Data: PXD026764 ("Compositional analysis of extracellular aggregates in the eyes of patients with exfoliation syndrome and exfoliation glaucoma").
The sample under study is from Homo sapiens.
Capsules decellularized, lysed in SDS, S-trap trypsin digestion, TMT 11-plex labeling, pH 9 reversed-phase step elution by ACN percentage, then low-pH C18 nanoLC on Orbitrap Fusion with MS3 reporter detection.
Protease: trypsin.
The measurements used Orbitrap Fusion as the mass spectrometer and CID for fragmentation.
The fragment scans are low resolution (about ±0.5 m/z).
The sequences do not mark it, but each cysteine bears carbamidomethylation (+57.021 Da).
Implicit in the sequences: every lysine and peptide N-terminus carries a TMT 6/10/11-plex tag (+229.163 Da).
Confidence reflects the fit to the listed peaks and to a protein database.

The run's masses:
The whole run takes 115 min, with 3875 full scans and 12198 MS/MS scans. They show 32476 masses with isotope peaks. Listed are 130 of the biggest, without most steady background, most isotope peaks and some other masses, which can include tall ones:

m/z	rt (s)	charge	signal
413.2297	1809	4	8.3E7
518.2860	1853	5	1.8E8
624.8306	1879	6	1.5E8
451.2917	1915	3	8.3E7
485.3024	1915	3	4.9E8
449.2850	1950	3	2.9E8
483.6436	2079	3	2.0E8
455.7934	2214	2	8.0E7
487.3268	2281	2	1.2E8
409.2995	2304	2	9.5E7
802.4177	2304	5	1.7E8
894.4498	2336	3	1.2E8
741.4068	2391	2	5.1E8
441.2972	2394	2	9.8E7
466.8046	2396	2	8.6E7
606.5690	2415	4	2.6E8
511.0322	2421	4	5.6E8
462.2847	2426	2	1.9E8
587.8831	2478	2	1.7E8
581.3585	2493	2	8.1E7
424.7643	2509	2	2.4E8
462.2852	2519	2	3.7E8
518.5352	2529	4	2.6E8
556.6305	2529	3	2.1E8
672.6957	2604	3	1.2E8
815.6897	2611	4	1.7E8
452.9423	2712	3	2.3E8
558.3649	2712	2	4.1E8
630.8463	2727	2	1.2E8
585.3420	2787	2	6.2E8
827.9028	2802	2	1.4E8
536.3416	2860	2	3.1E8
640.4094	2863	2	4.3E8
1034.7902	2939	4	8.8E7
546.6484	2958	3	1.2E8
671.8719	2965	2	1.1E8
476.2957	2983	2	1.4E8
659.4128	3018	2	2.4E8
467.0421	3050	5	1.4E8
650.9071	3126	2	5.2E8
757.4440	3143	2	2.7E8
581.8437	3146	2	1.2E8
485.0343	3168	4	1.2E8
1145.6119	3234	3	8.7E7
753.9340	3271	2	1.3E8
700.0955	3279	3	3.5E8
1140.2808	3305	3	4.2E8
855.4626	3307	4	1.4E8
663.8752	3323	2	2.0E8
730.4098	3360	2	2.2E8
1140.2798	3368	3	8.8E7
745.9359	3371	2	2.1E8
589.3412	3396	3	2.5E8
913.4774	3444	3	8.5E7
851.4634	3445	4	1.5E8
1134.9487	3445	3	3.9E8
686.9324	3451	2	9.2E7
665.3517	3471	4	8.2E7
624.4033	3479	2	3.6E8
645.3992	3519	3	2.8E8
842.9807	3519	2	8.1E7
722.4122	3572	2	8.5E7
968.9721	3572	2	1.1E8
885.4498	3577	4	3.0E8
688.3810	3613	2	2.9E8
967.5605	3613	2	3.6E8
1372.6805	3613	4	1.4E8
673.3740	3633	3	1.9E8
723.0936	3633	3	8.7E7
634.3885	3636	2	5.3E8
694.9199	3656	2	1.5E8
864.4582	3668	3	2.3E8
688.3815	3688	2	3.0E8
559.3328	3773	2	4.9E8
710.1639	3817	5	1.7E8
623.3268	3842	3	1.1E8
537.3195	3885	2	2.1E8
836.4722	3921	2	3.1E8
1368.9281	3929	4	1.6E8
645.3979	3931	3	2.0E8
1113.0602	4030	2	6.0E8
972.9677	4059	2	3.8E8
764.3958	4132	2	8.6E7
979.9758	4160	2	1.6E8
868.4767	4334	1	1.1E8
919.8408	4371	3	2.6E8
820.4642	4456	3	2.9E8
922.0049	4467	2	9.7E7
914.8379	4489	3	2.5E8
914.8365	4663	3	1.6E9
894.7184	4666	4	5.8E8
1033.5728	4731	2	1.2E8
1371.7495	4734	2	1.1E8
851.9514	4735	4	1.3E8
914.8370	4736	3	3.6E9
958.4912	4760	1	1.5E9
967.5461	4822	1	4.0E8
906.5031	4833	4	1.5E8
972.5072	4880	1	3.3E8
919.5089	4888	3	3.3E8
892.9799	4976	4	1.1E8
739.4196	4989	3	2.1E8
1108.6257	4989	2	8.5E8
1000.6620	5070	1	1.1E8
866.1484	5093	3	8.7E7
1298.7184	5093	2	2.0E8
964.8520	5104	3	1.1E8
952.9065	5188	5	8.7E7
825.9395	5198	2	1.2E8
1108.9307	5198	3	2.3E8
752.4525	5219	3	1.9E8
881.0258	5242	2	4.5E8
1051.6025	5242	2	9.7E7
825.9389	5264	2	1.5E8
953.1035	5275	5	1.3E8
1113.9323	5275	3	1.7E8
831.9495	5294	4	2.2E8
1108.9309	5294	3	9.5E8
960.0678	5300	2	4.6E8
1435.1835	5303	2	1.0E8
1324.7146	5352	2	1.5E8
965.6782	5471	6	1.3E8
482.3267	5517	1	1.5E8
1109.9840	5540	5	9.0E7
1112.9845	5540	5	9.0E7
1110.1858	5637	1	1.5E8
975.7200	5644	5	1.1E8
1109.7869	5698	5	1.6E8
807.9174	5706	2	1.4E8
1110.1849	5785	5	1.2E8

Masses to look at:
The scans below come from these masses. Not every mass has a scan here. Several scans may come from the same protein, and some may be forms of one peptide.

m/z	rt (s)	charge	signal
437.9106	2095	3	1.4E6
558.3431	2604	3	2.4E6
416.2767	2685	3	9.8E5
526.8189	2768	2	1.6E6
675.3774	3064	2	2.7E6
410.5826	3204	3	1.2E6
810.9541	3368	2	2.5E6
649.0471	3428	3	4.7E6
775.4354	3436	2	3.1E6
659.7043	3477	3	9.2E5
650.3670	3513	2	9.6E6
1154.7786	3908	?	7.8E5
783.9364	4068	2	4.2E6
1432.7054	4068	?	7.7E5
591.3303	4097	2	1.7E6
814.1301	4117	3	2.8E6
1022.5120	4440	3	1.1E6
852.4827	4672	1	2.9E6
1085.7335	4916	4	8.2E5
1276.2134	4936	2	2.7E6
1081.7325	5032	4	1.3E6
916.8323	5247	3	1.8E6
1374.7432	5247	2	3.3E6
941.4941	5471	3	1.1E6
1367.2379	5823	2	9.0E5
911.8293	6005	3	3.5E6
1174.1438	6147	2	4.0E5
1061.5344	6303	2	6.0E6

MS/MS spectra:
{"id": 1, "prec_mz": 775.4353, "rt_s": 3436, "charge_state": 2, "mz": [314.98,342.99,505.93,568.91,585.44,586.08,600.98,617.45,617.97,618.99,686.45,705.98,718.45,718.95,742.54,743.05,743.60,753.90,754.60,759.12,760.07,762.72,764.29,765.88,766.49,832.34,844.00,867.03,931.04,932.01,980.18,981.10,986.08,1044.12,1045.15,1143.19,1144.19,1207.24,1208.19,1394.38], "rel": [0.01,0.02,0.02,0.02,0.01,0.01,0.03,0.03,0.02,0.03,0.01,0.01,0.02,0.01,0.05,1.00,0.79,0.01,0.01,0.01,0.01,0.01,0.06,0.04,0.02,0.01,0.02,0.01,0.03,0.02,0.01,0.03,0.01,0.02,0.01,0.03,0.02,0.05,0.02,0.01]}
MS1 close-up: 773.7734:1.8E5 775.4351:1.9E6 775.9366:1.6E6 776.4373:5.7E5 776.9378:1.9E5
Peptide matches:
- IYISGM(+15.99)APRPSL, probability 0.50
Explained peaks:
| m/z | ion |
|---|---|
| 342.99 | b1 |
| 505.93 | b2 |
| 568.91 | y5 |
| 600.98 | b3-H2O |
| 617.45 | b9++ |
| 618.99 | b3 |
| 931.04 | y9 |
| 932.01 | y9 isotope |
| 981.10 | b7 |
| 1044.12 | y10 |
| 1045.15 | y10 isotope |
| 1207.24 | y11 |
| 1208.19 | y11 isotope |

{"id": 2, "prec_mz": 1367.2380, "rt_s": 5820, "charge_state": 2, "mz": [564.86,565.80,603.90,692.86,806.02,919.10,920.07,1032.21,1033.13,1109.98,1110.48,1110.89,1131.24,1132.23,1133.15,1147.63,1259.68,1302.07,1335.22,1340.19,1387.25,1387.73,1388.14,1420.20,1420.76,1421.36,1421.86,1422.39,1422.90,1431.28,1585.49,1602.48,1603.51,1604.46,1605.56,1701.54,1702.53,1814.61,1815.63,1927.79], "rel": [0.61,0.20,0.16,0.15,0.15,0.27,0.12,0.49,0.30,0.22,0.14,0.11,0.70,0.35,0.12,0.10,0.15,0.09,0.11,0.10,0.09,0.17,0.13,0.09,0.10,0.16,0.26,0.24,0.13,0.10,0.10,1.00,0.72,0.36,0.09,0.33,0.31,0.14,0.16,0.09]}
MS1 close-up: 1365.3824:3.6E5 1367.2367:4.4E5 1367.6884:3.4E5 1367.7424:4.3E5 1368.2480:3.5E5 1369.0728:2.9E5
Peptide matches:
- GYN(+0.98)QILIVPMGATSILIDEAAASR, probability 0.70
- GYNQ(+0.98)ILIVPMGATSILIDEAAASR, probability 0.15
Explained peaks for the leading candidate:
| m/z | ion |
|---|---|
| 564.86 | b3 |
| 565.80 | b3 isotope |
| 603.90 | y6 |
| 692.86 | b4 |
| 806.02 | b5 |
| 919.10 | b6 |
| 920.07 | b6 isotope |
| 1032.21 | b7 |
| 1033.13 | b7 isotope |
| 1131.24 | b8 |
| 1132.23 | b8 isotope |
| 1585.49 | y16-NH3 |
| 1602.48 | y16 |
| 1603.51 | y16 isotope |
| 1701.54 | y17 |
| 1702.53 | y17 isotope |
| 1814.61 | y18 |
| 1815.63 | y18 isotope |
| 1927.79 | y19 |

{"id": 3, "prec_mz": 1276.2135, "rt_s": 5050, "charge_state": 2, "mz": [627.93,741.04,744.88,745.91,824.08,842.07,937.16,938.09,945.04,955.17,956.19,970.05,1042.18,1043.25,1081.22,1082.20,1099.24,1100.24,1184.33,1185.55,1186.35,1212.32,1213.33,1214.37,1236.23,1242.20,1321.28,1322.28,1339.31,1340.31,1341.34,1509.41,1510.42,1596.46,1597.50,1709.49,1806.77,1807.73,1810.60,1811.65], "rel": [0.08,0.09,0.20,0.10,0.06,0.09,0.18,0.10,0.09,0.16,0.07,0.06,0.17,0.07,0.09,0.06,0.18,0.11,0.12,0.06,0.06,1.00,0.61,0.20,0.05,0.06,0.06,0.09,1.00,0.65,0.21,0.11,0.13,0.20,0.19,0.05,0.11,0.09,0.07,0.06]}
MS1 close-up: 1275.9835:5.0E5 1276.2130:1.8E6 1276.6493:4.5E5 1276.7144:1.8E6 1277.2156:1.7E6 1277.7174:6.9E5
Peptide matches:
- VLGELTISGLPPTVTVPEGDTAR, probability 0.90
Explained peaks:
| m/z | ion |
|---|---|
| 627.93 | b4 |
| 741.04 | b5 |
| 744.88 | y7 |
| 745.91 | y7 isotope |
| 824.08 | b6-H2O |
| 842.07 | b6 |
| 937.16 | b7-H2O |
| 938.09 | b7-H2O isotope |
| 945.04 | y9 |
| 955.17 | b7 |
| 956.19 | b7 isotope |
| 1042.18 | b8 |
| 1043.25 | b8 isotope |
| 1081.22 | b9-H2O |
| 1099.24 | b9 |
| 1100.24 | b9 isotope |
| 1184.33 | a10 |
| 1212.32 | b10 |
| 1213.33 | b10 isotope |
| 1242.20 | y12 |
| 1321.28 | y13-H2O |
| 1322.28 | y13-NH3 |
| 1339.31 | y13 |
| 1340.31 | y13 isotope |
| 1509.41 | y15 |
| 1596.46 | y16 |
| 1597.50 | y16 isotope |
| 1709.49 | y17 |
| 1806.77 | b16 |
| 1807.73 | b16 isotope |
| 1810.60 | y18 |
| 1811.65 | y18 isotope |

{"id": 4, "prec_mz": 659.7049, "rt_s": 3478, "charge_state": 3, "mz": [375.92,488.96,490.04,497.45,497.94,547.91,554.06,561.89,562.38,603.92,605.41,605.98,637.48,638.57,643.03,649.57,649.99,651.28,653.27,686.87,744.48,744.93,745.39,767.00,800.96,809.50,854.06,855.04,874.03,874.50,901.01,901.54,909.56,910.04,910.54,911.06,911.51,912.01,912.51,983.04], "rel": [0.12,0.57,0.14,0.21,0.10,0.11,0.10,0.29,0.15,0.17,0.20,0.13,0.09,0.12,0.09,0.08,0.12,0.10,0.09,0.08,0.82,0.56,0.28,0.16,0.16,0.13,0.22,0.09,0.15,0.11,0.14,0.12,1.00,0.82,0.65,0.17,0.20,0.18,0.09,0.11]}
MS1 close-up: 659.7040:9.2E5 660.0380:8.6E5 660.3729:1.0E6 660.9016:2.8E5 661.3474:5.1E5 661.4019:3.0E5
Peptide matches:
- FKMEESYDLK, probability 0.99
Explained peaks:
| m/z | ion |
|---|---|
| 375.92 | y1 |
| 488.96 | y2 |
| 490.04 | y2 isotope |
| 497.45 | b4++ |
| 561.89 | b5++ |
| 603.92 | y3 |
| 605.41 | b6++ |
| 686.87 | b7++ |
| 744.48 | b8++ |
| 767.00 | y4 |
| 800.96 | y9++ or b9++ |
| 854.06 | y5 |
| 855.04 | y5 isotope |
| 983.04 | y6 |

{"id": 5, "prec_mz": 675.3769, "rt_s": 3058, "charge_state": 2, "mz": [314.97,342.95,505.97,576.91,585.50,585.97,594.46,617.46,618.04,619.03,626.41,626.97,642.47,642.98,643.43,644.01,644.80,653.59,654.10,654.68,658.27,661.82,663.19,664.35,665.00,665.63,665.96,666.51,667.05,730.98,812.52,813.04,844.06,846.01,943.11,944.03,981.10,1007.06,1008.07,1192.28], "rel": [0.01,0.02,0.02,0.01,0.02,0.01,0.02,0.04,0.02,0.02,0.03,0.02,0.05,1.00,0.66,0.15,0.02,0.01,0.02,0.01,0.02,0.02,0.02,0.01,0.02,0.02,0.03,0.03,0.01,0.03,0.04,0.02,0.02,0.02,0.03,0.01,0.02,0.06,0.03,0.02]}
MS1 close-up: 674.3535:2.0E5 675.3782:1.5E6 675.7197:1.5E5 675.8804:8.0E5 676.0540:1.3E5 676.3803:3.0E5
Peptide matches:
- IYISGM(+15.99)APRP, probability 0.65
Explained peaks:
| m/z | ion |
|---|---|
| 314.97 | a1 |
| 342.95 | b1 |
| 505.97 | b2 |
| 617.46 | b9++ |
| 619.03 | b3 |
| 626.97 | y6-NH3 |
| 644.01 | y6 |
| 665.96 | prec-H2O++ |
| 730.98 | y7 |
| 844.06 | y8 |
| 981.10 | b7 |
| 1007.06 | y9 |
| 1008.07 | y9 isotope |

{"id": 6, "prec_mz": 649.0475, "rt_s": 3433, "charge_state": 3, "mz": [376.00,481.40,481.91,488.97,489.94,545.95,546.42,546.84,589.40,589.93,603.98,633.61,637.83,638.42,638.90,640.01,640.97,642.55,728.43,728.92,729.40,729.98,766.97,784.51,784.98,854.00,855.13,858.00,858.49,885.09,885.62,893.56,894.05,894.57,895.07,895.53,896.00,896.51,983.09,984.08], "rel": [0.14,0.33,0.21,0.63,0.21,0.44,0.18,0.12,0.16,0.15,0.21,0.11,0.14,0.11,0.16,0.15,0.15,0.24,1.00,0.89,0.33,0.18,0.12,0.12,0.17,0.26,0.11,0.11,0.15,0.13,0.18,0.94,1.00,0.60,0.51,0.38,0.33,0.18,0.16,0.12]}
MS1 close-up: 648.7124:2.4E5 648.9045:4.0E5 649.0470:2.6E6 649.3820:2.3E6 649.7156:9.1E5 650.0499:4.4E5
Peptide matches:
- FKVEESYDLK, probability 0.99
Explained peaks:
| m/z | ion |
|---|---|
| 376.00 | y1 |
| 481.40 | b4++ |
| 488.97 | y2 |
| 489.94 | y2 isotope |
| 545.95 | b5++ |
| 589.40 | b6++ |
| 603.98 | y3 |
| 728.43 | b8++ |
| 766.97 | y4 |
| 784.51 | y9++ |
| 854.00 | y5 |
| 855.13 | y5 isotope |
| 983.09 | y6 |
| 984.08 | y6 isotope |

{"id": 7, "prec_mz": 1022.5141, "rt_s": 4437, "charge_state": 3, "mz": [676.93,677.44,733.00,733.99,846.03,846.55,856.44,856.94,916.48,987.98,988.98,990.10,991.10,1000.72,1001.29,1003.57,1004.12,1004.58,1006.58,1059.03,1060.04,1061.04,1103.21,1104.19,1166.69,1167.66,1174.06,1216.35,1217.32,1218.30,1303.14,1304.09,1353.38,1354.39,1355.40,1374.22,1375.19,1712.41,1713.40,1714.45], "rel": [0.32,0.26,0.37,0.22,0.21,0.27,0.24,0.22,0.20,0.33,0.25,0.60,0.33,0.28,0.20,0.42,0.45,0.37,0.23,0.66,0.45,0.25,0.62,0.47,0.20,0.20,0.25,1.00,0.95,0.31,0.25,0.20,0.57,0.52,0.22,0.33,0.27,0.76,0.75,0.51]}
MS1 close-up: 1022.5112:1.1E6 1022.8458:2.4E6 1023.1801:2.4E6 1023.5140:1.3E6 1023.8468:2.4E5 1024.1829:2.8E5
Peptide matches:
- LQFDGSLIIHPLQAEDAGTYSCGSTR, probability 0.90
Explained peaks:
| m/z | ion |
|---|---|
| 676.93 | b10++ |
| 733.00 | b4 |
| 733.99 | b4 isotope |
| 846.55 | b13++ |
| 856.44 | y16++ |
| 916.48 | y17-NH3++ or y17-H2O++ |
| 987.98 | y9 |
| 988.98 | y9 isotope |
| 990.10 | b7 |
| 991.10 | b7 isotope |
| 1004.12 | b16++ |
| 1059.03 | y10 |
| 1060.04 | y10 isotope |
| 1103.21 | b8 |
| 1104.19 | b8 isotope |
| 1166.69 | y22++ |
| 1174.06 | y11 |
| 1216.35 | b9 |
| 1217.32 | b9 isotope |
| 1303.14 | y12 |
| 1304.09 | y12 isotope |
| 1353.38 | b10 |
| 1354.39 | b10 isotope |
| 1374.22 | y13 |
| 1375.19 | y13 isotope |
| 1712.41 | y16 |
| 1713.40 | y16 isotope |

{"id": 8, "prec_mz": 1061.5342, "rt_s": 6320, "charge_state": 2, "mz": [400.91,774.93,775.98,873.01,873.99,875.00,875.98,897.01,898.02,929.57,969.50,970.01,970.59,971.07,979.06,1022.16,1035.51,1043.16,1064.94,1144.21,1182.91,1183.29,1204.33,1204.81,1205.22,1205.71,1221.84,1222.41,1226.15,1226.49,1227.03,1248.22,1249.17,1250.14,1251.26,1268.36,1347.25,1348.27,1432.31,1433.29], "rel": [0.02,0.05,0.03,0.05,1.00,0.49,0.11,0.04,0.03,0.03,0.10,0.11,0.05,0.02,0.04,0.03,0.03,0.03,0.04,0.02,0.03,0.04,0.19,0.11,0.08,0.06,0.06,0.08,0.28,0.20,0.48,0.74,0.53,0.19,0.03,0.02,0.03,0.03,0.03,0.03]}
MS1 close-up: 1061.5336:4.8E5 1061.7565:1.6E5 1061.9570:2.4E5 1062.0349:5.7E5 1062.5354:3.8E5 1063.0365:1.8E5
Peptide matches: unknown

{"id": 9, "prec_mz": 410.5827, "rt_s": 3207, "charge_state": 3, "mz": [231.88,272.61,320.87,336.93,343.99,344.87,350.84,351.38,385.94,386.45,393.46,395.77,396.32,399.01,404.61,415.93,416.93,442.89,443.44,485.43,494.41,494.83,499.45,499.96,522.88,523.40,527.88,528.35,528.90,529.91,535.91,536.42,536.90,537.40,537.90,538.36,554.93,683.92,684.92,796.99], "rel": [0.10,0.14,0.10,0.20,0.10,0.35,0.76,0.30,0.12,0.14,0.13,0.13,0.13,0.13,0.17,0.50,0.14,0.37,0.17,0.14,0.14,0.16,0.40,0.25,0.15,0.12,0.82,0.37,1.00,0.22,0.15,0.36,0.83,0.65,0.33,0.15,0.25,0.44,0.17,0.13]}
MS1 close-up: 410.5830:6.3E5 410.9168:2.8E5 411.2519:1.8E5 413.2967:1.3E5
Peptide matches:
- RWELALGR, probability 0.98
Explained peaks:
| m/z | ion |
|---|---|
| 231.88 | y2 |
| 344.87 | y3 |
| 350.84 | b3++ |
| 385.94 | b1 |
| 404.61 | prec-H2O+++ |
| 415.93 | y4 |
| 416.93 | y4 isotope |
| 442.89 | b5++ |
| 499.45 | b6++ |
| 527.88 | b7++ |
| 528.90 | y5 |
| 529.91 | y5 isotope |

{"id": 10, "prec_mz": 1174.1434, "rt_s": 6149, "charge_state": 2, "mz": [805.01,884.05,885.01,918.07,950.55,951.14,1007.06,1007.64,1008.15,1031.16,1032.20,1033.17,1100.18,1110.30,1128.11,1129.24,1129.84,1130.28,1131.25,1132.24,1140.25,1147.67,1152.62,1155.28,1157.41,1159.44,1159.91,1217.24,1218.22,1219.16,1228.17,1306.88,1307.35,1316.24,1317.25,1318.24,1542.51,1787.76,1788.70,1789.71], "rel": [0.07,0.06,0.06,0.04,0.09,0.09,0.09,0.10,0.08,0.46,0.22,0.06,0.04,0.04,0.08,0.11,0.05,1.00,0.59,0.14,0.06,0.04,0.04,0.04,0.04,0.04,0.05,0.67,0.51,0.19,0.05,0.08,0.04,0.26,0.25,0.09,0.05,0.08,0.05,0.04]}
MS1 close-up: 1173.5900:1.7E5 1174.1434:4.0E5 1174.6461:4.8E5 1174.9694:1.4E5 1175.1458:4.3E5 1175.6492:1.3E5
Peptide matches:
- GYNQILIVPMGATSILIDEA, probability 0.70
Explained peaks:
| m/z | ion |
|---|---|
| 805.01 | b5 |
| 918.07 | b6 |
| 1031.16 | b7 |
| 1032.20 | b7 isotope |
| 1130.28 | b8 |
| 1131.25 | b8 isotope |
| 1217.24 | y12 |
| 1218.22 | y12 isotope |
| 1316.24 | y13 |
| 1317.25 | y13 isotope |
| 1542.51 | y15 |
| 1787.76 | b15 |
| 1788.70 | b15 isotope |

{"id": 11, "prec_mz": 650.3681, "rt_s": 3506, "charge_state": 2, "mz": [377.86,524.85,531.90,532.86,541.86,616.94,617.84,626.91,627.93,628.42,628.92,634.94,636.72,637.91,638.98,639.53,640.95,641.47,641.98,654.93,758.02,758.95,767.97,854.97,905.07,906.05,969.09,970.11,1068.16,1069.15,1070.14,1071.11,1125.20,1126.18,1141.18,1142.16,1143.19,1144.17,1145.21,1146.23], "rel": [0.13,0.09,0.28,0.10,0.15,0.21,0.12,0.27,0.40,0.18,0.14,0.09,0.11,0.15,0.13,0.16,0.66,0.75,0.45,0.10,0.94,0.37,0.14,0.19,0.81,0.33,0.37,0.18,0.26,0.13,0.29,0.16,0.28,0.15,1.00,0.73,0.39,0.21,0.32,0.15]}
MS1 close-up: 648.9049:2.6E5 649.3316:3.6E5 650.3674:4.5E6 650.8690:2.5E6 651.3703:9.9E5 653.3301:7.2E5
Peptide matches:
- TNSILFYGR, probability 0.70
Explained peaks:
| m/z | ion |
|---|---|
| 377.86 | y3-NH3 |
| 524.85 | y4-NH3 |
| 531.90 | b3 |
| 532.86 | b3 isotope |
| 541.86 | y4 |
| 626.91 | b4-H2O |
| 637.91 | y5-NH3 |
| 641.47 | prec-H2O++ |
| 654.93 | y5 |
| 758.02 | b5 |
| 758.95 | b5 isotope |
| 767.97 | y6 |
| 905.07 | b6 |
| 906.05 | b6 isotope |
| 969.09 | y8 |
| 970.11 | y8 isotope |
| 1068.16 | b7 |
| 1069.15 | b7 isotope |
| 1125.20 | b8 |
| 1126.18 | b8 isotope |

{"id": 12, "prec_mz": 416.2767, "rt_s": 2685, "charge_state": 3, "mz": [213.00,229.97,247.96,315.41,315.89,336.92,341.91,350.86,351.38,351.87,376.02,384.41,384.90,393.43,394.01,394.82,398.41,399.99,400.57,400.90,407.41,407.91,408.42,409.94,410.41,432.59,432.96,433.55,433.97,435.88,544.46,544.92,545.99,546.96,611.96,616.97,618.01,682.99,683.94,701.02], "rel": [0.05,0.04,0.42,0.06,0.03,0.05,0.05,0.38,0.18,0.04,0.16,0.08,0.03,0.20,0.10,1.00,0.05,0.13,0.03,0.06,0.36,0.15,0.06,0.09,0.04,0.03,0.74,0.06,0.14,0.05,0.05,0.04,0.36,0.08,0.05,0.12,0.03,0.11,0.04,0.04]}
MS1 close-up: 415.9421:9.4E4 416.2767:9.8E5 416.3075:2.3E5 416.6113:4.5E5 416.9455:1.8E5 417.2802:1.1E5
Peptide matches:
- SNIRLGK via the M+1 peak, probability 0.40
- MIARLGK, probability 0.20
Explained peaks for the leading candidate:
| m/z | ion |
|---|---|
| 350.86 | b4++ |
| 351.38 | y4++ |
| 376.02 | y1 |
| 407.41 | b5++ |
| 407.91 | y5++ |
| 409.94 | prec-H2O+++ |
| 432.96 | y2 |
| 545.99 | y3 |
| 546.96 | y3 isotope |

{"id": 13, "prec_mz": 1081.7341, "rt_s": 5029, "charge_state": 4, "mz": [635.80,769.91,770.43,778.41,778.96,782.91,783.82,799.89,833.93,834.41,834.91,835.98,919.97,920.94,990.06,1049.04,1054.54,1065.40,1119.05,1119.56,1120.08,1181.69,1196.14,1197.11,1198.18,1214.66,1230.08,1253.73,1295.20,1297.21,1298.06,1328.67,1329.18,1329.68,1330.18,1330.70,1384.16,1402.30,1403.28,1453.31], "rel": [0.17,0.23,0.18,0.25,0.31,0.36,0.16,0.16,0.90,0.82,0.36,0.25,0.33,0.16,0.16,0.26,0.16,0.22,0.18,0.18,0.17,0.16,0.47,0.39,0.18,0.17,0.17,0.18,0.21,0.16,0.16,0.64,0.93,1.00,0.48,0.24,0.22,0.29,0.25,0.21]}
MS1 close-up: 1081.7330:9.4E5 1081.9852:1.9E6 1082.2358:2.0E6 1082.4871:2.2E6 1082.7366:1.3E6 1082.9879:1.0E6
Peptide matches:
- QYWEYQFQHQPSQEECEGSSLSAVFEHFAMMQR, probability 0.99
Explained peaks:
| m/z | ion |
|---|---|
| 635.80 | y5 |
| 769.91 | b9++ |
| 782.91 | y6 |
| 783.82 | y6 isotope |
| 833.93 | b10++ |
| 919.97 | y7 |
| 920.94 | y7 isotope |
| 990.06 | b13++ |
| 1049.04 | y8 |
| 1054.54 | b14++ |
| 1119.05 | b15++ |
| 1196.14 | y9 |
| 1197.11 | y9 isotope |
| 1230.08 | b28+++ |
| 1253.73 | b29+++ |
| 1295.20 | y10 |
| 1297.21 | b30+++ |
| 1329.18 | y23++ |
| 1402.30 | b8 |
| 1403.28 | b8 isotope |
| 1453.31 | y12 |

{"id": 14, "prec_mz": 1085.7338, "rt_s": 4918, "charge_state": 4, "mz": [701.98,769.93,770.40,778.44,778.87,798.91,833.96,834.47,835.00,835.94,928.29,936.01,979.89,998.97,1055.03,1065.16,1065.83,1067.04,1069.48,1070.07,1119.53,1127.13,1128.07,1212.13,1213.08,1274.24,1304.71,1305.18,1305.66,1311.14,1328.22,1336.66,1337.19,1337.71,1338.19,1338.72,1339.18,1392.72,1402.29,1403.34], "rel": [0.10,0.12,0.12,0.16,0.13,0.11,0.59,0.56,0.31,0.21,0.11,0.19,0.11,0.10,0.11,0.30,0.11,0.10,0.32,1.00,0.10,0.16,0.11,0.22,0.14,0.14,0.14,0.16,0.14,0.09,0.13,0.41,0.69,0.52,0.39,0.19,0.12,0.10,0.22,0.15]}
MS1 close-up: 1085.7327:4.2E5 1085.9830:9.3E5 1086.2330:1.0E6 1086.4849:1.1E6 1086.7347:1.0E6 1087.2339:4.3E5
Peptide matches:
- QYWEYQFQHQPSQEECEGSSLSAVFEHFAM(+15.99)MQR, probability 0.50
- QYWEYQFQHQPSQEECEGSSLSAVFEHFAMM(+15.99)QR, probability 0.40
Explained peaks for the leading candidate:
| m/z | ion |
|---|---|
| 769.93 | b9++ |
| 798.91 | y6 |
| 833.96 | b10++ |
| 936.01 | y7 |
| 979.89 | y25+++ |
| 1065.16 | y8 |
| 1127.13 | b6 |
| 1128.07 | b6 isotope |
| 1212.13 | y9 |
| 1213.08 | y9 isotope |
| 1274.24 | b7 |
| 1311.14 | y10 |
| 1337.19 | y23++ |
| 1402.29 | b8 |
| 1403.34 | b8 isotope |

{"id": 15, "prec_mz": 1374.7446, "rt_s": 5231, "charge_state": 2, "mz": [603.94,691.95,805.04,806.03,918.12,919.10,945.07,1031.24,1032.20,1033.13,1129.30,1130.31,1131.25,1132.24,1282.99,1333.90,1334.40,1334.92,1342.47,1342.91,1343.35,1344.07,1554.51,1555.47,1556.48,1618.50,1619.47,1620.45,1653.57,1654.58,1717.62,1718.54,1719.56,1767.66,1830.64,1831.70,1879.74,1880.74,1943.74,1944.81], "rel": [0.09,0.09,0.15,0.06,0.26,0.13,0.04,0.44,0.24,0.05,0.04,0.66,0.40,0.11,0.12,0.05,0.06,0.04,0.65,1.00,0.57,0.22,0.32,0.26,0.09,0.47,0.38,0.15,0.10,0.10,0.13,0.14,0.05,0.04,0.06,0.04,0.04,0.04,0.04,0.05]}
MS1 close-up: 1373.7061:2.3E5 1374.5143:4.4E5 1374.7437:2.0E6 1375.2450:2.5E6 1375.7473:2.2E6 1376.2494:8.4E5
Peptide matches:
- GYNQILIVPM(+15.99)GATSILIDEAAASR, probability 0.90
Explained peaks:
| m/z | ion |
|---|---|
| 603.94 | y6 |
| 691.95 | b4 |
| 805.04 | b5 |
| 806.03 | b5 isotope |
| 918.12 | b6 |
| 919.10 | b6 isotope |
| 945.07 | y9 |
| 1031.24 | b7 |
| 1032.20 | b7 isotope |
| 1130.31 | b8 |
| 1131.25 | b8 isotope |
| 1618.50 | y16 |
| 1619.47 | y16 isotope |
| 1717.62 | y17 |
| 1718.54 | y17 isotope |
| 1830.64 | y18 |
| 1831.70 | y18 isotope |
| 1943.74 | y19 |
| 1944.81 | y19 isotope |

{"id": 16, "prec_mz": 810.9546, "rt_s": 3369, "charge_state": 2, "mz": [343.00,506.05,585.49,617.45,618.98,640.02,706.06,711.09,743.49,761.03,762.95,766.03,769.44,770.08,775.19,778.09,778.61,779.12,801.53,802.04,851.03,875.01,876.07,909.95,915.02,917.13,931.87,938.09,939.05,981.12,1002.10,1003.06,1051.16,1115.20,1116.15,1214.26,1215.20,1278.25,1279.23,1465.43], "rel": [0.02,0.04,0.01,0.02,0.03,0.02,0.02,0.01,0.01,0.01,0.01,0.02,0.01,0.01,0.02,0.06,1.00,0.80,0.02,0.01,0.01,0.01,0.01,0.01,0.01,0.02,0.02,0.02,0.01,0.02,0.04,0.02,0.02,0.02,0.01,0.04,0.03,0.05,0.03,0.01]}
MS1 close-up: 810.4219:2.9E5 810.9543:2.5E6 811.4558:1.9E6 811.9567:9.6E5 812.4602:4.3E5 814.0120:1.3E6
Peptide matches:
- IYISGM(+15.99)APRPSLA, probability 0.75
Explained peaks:
| m/z | ion |
|---|---|
| 343.00 | b1 |
| 506.05 | b2 |
| 617.45 | b9++ |
| 618.98 | b3 |
| 640.02 | y6 |
| 801.53 | prec-H2O++ |
| 981.12 | b7 |
| 1002.10 | y10 |
| 1003.06 | y10 isotope |
| 1115.20 | y11 |
| 1116.15 | y11 isotope |
| 1278.25 | y12 |
| 1279.23 | y12 isotope |

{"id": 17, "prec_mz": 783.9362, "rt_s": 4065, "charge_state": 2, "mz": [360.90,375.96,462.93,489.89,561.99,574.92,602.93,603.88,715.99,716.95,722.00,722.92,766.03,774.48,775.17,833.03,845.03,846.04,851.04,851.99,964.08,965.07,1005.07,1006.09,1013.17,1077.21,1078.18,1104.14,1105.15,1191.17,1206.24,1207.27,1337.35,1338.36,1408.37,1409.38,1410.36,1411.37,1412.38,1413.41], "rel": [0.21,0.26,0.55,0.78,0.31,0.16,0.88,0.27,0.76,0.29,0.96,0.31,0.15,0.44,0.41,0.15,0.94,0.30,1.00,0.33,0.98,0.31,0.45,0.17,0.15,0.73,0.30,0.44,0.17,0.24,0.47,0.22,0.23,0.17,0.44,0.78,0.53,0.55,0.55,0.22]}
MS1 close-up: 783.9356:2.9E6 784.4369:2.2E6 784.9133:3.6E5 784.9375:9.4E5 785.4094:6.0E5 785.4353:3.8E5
Peptide matches:
- MELLECVSK, probability 0.99
Explained peaks:
| m/z | ion |
|---|---|
| 360.90 | b1 |
| 375.96 | y1 |
| 462.93 | y2 |
| 489.89 | b2 |
| 561.99 | y3 |
| 574.92 | a3 |
| 602.93 | b3 |
| 603.88 | b3 isotope |
| 715.99 | b4 |
| 716.95 | b4 isotope |
| 722.00 | y4 |
| 722.92 | y4 isotope |
| 774.48 | prec-H2O++ |
| 833.03 | y5-H2O |
| 845.03 | b5 |
| 846.04 | b5 isotope |
| 851.04 | y5 |
| 851.99 | y5 isotope |
| 964.08 | y6 |
| 965.07 | y6 isotope |
| 1005.07 | b6 |
| 1006.09 | b6 isotope |
| 1077.21 | y7 |
| 1078.18 | y7 isotope |
| 1104.14 | b7 |
| 1105.15 | b7 isotope |
| 1191.17 | b8 |
| 1206.24 | y8 |
| 1207.27 | y8 isotope |

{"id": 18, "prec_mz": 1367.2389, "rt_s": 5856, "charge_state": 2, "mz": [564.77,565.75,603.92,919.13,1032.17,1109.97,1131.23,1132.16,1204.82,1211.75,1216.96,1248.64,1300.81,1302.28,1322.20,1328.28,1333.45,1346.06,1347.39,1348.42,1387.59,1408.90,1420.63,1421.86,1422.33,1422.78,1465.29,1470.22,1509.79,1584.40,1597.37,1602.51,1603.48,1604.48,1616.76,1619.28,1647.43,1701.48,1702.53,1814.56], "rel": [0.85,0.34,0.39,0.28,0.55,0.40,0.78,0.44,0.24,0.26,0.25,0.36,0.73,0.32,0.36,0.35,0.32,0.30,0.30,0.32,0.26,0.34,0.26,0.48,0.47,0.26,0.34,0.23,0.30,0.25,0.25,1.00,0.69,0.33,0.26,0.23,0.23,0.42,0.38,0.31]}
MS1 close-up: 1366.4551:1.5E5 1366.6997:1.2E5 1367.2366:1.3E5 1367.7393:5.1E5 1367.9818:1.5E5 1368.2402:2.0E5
Peptide matches:
- GYN(+0.98)QILIVPMGATSILIDEAAASR, probability 0.30
- GYNQ(+0.98)ILIVPMGATSILIDEAAASR, probability 0.10
Explained peaks for the leading candidate:
| m/z | ion |
|---|---|
| 603.92 | y6 |
| 919.13 | b6 |
| 1032.17 | b7 |
| 1131.23 | b8 |
| 1132.16 | b8 isotope |
| 1584.40 | y16-H2O |
| 1602.51 | y16 |
| 1603.48 | y16 isotope |
| 1647.43 | a14 |
| 1701.48 | y17 |
| 1702.53 | y17 isotope |
| 1814.56 | y18 |

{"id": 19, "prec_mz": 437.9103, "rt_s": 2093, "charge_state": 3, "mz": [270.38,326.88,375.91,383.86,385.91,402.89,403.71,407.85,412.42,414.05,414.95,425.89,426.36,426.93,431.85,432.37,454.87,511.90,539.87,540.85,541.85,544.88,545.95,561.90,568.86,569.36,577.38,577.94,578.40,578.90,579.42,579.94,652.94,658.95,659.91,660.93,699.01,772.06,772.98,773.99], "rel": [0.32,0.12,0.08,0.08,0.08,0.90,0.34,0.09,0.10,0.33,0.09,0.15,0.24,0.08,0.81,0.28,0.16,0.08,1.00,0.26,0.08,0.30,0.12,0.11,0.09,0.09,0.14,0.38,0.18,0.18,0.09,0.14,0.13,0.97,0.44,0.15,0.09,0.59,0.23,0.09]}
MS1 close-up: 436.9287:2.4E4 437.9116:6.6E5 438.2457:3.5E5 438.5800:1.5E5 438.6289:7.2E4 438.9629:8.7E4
Peptide matches:
- ALMNLHNNR, probability 0.98
Explained peaks:
| m/z | ion |
|---|---|
| 270.38 | y4++ |
| 326.88 | y5++ |
| 383.86 | y6++ |
| 385.91 | a2 or y3-NH3 |
| 402.89 | y3 |
| 403.71 | y3 isotope |
| 414.05 | b2 |
| 414.95 | b2 isotope |
| 431.85 | prec-H2O+++ |
| 454.87 | b6++ |
| 511.90 | b7++ |
| 539.87 | y4 |
| 540.85 | y4 isotope |
| 544.88 | b3 |
| 545.95 | b3 isotope |
| 568.86 | b8++ |
| 652.94 | y5 |
| 658.95 | b4 |
| 659.91 | b4 isotope |
| 772.06 | b5 |
| 772.98 | b5 isotope |

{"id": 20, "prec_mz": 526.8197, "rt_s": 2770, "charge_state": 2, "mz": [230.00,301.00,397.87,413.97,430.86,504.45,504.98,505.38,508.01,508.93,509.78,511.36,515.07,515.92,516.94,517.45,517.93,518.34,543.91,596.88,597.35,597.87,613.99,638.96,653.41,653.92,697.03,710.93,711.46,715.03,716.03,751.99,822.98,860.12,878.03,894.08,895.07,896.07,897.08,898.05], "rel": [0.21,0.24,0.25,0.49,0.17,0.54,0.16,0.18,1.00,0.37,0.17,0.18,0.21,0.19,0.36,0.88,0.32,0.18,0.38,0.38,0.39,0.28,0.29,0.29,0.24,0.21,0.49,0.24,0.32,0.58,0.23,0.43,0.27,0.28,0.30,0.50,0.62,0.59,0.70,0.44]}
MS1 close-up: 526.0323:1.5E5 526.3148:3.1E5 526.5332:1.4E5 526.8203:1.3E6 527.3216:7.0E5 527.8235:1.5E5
Peptide matches:
- AILSTYR, probability 0.95
Explained peaks:
| m/z | ion |
|---|---|
| 301.00 | b1 |
| 413.97 | b2 |
| 517.45 | prec-H2O++ |
| 613.99 | b4 |
| 638.96 | y5 |
| 715.03 | b5 |
| 716.03 | b5 isotope |
| 751.99 | y6 |
| 860.12 | b6-H2O |
| 878.03 | b6 |

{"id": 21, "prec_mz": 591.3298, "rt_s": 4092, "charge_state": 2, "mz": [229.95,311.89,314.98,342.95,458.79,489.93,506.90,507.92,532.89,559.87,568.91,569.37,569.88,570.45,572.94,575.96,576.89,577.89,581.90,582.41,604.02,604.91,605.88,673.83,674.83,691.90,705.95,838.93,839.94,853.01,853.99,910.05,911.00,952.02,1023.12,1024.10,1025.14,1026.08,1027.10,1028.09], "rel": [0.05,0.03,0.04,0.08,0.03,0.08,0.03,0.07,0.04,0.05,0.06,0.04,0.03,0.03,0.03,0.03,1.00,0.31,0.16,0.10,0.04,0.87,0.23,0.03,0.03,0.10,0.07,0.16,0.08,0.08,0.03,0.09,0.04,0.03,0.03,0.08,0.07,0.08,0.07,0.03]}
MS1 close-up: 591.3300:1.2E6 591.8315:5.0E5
Peptide matches:
- IFN(+0.98)TFGPR, probability 0.95
Explained peaks:
| m/z | ion |
|---|---|
| 314.98 | a1 |
| 342.95 | b1 |
| 458.79 | y4-NH3 |
| 489.93 | b2 |
| 559.87 | y5-NH3 |
| 576.89 | y5 |
| 577.89 | y5 isotope |
| 581.90 | prec-H2O++ |
| 604.91 | b3 |
| 605.88 | b3 isotope |
| 673.83 | y6-H2O |
| 691.90 | y6 |
| 705.95 | b4 |
| 838.93 | y7 |
| 839.94 | y7 isotope |
| 853.01 | b5 |
| 853.99 | b5 isotope |
| 910.05 | b6 |
| 911.00 | b6 isotope |

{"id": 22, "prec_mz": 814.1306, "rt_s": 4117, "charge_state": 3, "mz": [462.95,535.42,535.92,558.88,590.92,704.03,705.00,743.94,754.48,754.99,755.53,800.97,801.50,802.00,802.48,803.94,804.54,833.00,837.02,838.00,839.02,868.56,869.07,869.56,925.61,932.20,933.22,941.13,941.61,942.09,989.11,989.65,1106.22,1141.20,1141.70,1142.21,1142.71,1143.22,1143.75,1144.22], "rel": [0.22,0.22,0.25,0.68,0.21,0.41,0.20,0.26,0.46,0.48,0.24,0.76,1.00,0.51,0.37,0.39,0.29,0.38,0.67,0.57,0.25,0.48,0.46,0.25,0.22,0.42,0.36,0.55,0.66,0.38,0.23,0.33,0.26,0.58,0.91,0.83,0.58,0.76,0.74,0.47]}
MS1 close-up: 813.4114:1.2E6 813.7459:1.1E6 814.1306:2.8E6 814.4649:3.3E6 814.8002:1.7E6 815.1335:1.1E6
Peptide matches:
- DVDNAYMIKVELQSK, probability 0.99
Explained peaks:
| m/z | ion |
|---|---|
| 462.95 | y2 |
| 558.88 | b3 |
| 590.92 | y3 |
| 704.03 | y4 |
| 705.00 | y4 isotope |
| 743.94 | b5 |
| 754.99 | b9++ |
| 804.54 | b10++ |
| 833.00 | y5 |
| 868.56 | b11++ |
| 925.61 | b12++ |
| 932.20 | y6 |
| 941.61 | y12++ |
| 989.11 | b13++ |

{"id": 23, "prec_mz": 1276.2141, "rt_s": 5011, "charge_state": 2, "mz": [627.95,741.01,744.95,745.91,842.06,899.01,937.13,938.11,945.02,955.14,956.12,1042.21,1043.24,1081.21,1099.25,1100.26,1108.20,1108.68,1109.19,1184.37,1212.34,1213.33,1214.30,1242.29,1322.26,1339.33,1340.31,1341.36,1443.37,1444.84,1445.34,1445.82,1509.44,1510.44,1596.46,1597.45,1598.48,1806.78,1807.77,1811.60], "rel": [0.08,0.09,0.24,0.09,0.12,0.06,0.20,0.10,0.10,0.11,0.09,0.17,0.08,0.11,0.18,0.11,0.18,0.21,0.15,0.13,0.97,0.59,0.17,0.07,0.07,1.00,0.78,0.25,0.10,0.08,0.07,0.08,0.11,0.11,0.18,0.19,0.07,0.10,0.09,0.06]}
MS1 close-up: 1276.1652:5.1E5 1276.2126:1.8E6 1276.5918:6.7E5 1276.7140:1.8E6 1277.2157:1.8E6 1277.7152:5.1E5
Same precursor as scan 3. Shared peaks include that scan's b10, b16, y7, y9, y12, y13, y15 and y16.
Peptide matches:
- VLGELTISGLPPTVTVPEGDTAR, probability 0.90
Explained peaks:
| m/z | ion |
|---|---|
| 627.95 | b4 |
| 741.01 | b5 |
| 744.95 | y7 |
| 745.91 | y7 isotope |
| 842.06 | b6 |
| 937.13 | b7-H2O |
| 938.11 | b7-H2O isotope |
| 945.02 | y9 |
| 955.14 | b7 |
| 1042.21 | b8 |
| 1043.24 | b8 isotope |
| 1081.21 | b9-H2O |
| 1099.25 | b9 |
| 1100.26 | b9 isotope |
| 1184.37 | a10 |
| 1212.34 | b10 |
| 1213.33 | b10 isotope |
| 1242.29 | y12 |
| 1322.26 | y13-NH3 |
| 1339.33 | y13 |
| 1340.31 | y13 isotope |
| 1509.44 | y15 |
| 1510.44 | y15 isotope |
| 1596.46 | y16 |
| 1597.45 | y16 isotope |
| 1806.78 | b16 |
| 1807.77 | b16 isotope |

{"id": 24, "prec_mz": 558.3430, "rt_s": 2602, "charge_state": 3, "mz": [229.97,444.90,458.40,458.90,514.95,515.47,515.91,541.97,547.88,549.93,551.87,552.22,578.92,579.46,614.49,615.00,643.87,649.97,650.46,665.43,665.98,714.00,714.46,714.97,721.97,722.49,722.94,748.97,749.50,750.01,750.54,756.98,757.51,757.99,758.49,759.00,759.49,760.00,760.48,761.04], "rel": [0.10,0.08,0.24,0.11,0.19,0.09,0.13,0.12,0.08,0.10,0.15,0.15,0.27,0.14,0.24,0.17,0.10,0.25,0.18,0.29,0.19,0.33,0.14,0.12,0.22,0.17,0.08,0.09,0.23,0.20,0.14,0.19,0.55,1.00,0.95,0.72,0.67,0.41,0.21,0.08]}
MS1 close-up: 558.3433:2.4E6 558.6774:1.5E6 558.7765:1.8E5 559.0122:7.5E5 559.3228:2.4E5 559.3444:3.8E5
Peptide matches:
- LSKELQAAQAR, probability 0.99
Explained peaks:
| m/z | ion |
|---|---|
| 458.90 | b4++ |
| 515.47 | b5++ |
| 579.46 | b6++ |
| 615.00 | b7++ |
| 650.46 | b8++ |
| 665.98 | y10++ |
| 714.46 | b9++ |
| 750.01 | b10++ |
| 757.51 | y7 |

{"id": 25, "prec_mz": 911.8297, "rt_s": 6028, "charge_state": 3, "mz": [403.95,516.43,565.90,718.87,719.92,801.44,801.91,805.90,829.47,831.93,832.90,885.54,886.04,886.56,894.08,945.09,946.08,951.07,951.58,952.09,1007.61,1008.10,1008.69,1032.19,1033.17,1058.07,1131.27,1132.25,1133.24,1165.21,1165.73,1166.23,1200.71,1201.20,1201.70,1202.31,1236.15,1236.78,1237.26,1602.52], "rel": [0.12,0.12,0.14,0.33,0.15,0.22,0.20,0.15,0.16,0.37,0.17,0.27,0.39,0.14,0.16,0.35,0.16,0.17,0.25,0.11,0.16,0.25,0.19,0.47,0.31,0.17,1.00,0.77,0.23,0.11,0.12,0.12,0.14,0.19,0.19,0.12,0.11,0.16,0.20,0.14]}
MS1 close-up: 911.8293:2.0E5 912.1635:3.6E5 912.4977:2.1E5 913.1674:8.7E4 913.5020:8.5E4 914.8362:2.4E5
Peptide matches:
- GYN(+0.98)QILIVPMGATSILIDEAAASR, probability 0.50
- GYNQ(+0.98)ILIVPMGATSILIDEAAASR, probability 0.25
Explained peaks for the leading candidate:
| m/z | ion |
|---|---|
| 403.95 | y4 |
| 516.43 | b7++ |
| 718.87 | y7 |
| 719.92 | y7 isotope |
| 801.44 | y16++ |
| 831.93 | y8 |
| 832.90 | y8 isotope |
| 886.04 | b15-H2O++ |
| 945.09 | y9 |
| 946.08 | y9 isotope |
| 951.58 | b16++ |
| 1008.10 | b17++ |
| 1032.19 | b7 |
| 1033.17 | b7 isotope |
| 1131.27 | b8 |
| 1132.25 | b8 isotope |
| 1165.73 | b20++ |
| 1201.20 | b21++ |
| 1236.78 | b22++ |
| 1602.52 | y16 |

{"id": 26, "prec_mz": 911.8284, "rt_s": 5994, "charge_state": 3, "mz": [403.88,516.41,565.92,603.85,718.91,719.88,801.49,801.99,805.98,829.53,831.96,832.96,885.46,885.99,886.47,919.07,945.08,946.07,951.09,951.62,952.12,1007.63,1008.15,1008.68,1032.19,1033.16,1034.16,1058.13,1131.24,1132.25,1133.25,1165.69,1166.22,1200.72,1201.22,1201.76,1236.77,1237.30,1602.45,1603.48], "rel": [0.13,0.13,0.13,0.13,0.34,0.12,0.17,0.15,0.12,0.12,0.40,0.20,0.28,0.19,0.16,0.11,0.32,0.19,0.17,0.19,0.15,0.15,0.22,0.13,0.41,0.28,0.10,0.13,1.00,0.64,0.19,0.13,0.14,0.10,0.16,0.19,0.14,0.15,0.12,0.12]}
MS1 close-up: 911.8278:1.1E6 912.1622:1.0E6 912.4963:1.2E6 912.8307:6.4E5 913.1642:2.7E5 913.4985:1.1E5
Peptide matches:
- GYN(+0.98)QILIVPMGATSILIDEAAASR, probability 0.50
- GYNQ(+0.98)ILIVPMGATSILIDEAAASR, probability 0.35
Explained peaks for the leading candidate:
| m/z | ion |
|---|---|
| 403.88 | y4 |
| 603.85 | y6 |
| 718.91 | y7 |
| 719.88 | y7 isotope |
| 801.49 | y16++ |
| 805.98 | b5 |
| 831.96 | y8 |
| 832.96 | y8 isotope |
| 919.07 | b6 |
| 945.08 | y9 |
| 946.07 | y9 isotope |
| 951.62 | b16++ |
| 1008.15 | b17++ |
| 1032.19 | b7 |
| 1033.16 | b7 isotope |
| 1058.13 | y10 |
| 1131.24 | b8 |
| 1132.25 | b8 isotope |
| 1165.69 | b20++ |
| 1201.22 | b21++ |
| 1236.77 | b22++ |
| 1602.45 | y16 |
| 1603.48 | y16 isotope |

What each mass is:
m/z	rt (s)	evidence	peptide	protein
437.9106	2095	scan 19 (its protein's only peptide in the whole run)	ALMNLHNNR	WNT2B (or a close relative) (rests on one peptide)
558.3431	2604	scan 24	LSKELQAAQAR	APOE
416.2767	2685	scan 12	SNIRLGK via the M+1 peak (only a guess)	-
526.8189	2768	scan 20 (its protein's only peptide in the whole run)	AILSTYR	LOXL2 (rests on one peptide)
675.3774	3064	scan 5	IYISGM(+15.99)APRP (uncertain)	VTN, if the peptide is right
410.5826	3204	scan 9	RWELALGR	APOE
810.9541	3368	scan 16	IYISGM(+15.99)APRPSLA (uncertain)	VTN, if the peptide is right
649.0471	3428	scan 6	FKVEESYDLK	SERPINB3
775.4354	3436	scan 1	IYISGM(+15.99)APRPSL (uncertain)	VTN, if the peptide is right
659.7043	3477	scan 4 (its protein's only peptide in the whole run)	FKMEESYDLK	SERPINB4 (rests on one peptide)
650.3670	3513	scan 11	TNSILFYGR (uncertain)	SERPINB3 (or a close relative), if the peptide is right
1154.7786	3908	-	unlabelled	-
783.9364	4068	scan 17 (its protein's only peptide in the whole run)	MELLECVSK	RS1 (rests on one peptide)
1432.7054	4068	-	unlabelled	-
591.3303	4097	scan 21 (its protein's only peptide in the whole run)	IFN(+0.98)TFGPR	UXS1 (rests on one peptide)
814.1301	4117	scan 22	DVDNAYMIKVELQSK	KRT2 (or a close relative), a contaminant
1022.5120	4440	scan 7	LQFDGSLIIHPLQAEDAGTYSCGSTR	PAPLN
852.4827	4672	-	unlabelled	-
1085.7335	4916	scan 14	QYWEYQFQHQPSQEECEGSSLSAVFEHFAM(+15.99)MQR (site uncertain)	VTN
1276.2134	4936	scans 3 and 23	VLGELTISGLPPTVTVPEGDTAR	PAPLN
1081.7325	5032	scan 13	QYWEYQFQHQPSQEECEGSSLSAVFEHFAMMQR	VTN
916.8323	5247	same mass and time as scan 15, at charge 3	GYNQILIVPM(+15.99)GATSILIDEAAASR	PAPLN
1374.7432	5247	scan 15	GYNQILIVPM(+15.99)GATSILIDEAAASR	PAPLN
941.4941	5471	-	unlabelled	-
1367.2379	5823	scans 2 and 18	GYN(+0.98)QILIVPMGATSILIDEAAASR (site uncertain)	PAPLN
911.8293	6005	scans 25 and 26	GYN(+0.98)QILIVPMGATSILIDEAAASR (site uncertain)	PAPLN
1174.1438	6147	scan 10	GYNQILIVPMGATSILIDEA (uncertain)	PAPLN, if the peptide is right
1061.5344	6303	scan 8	unlabelled	-

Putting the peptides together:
- Scans 2, 3, 7, 15, 23 and 26: 3 peptides of Papilin (PAPLN, O95428). These scans cover residues 197-220, 957-982 and 1129-1151 of its 1278 residues. Scans 10, 18 and 25 may belong here too.
- Scans 9 and 24: 2 peptides of Apolipoprotein E (APOE, P02649). These scans cover residues 43-50 and 111-121 of its 317 residues.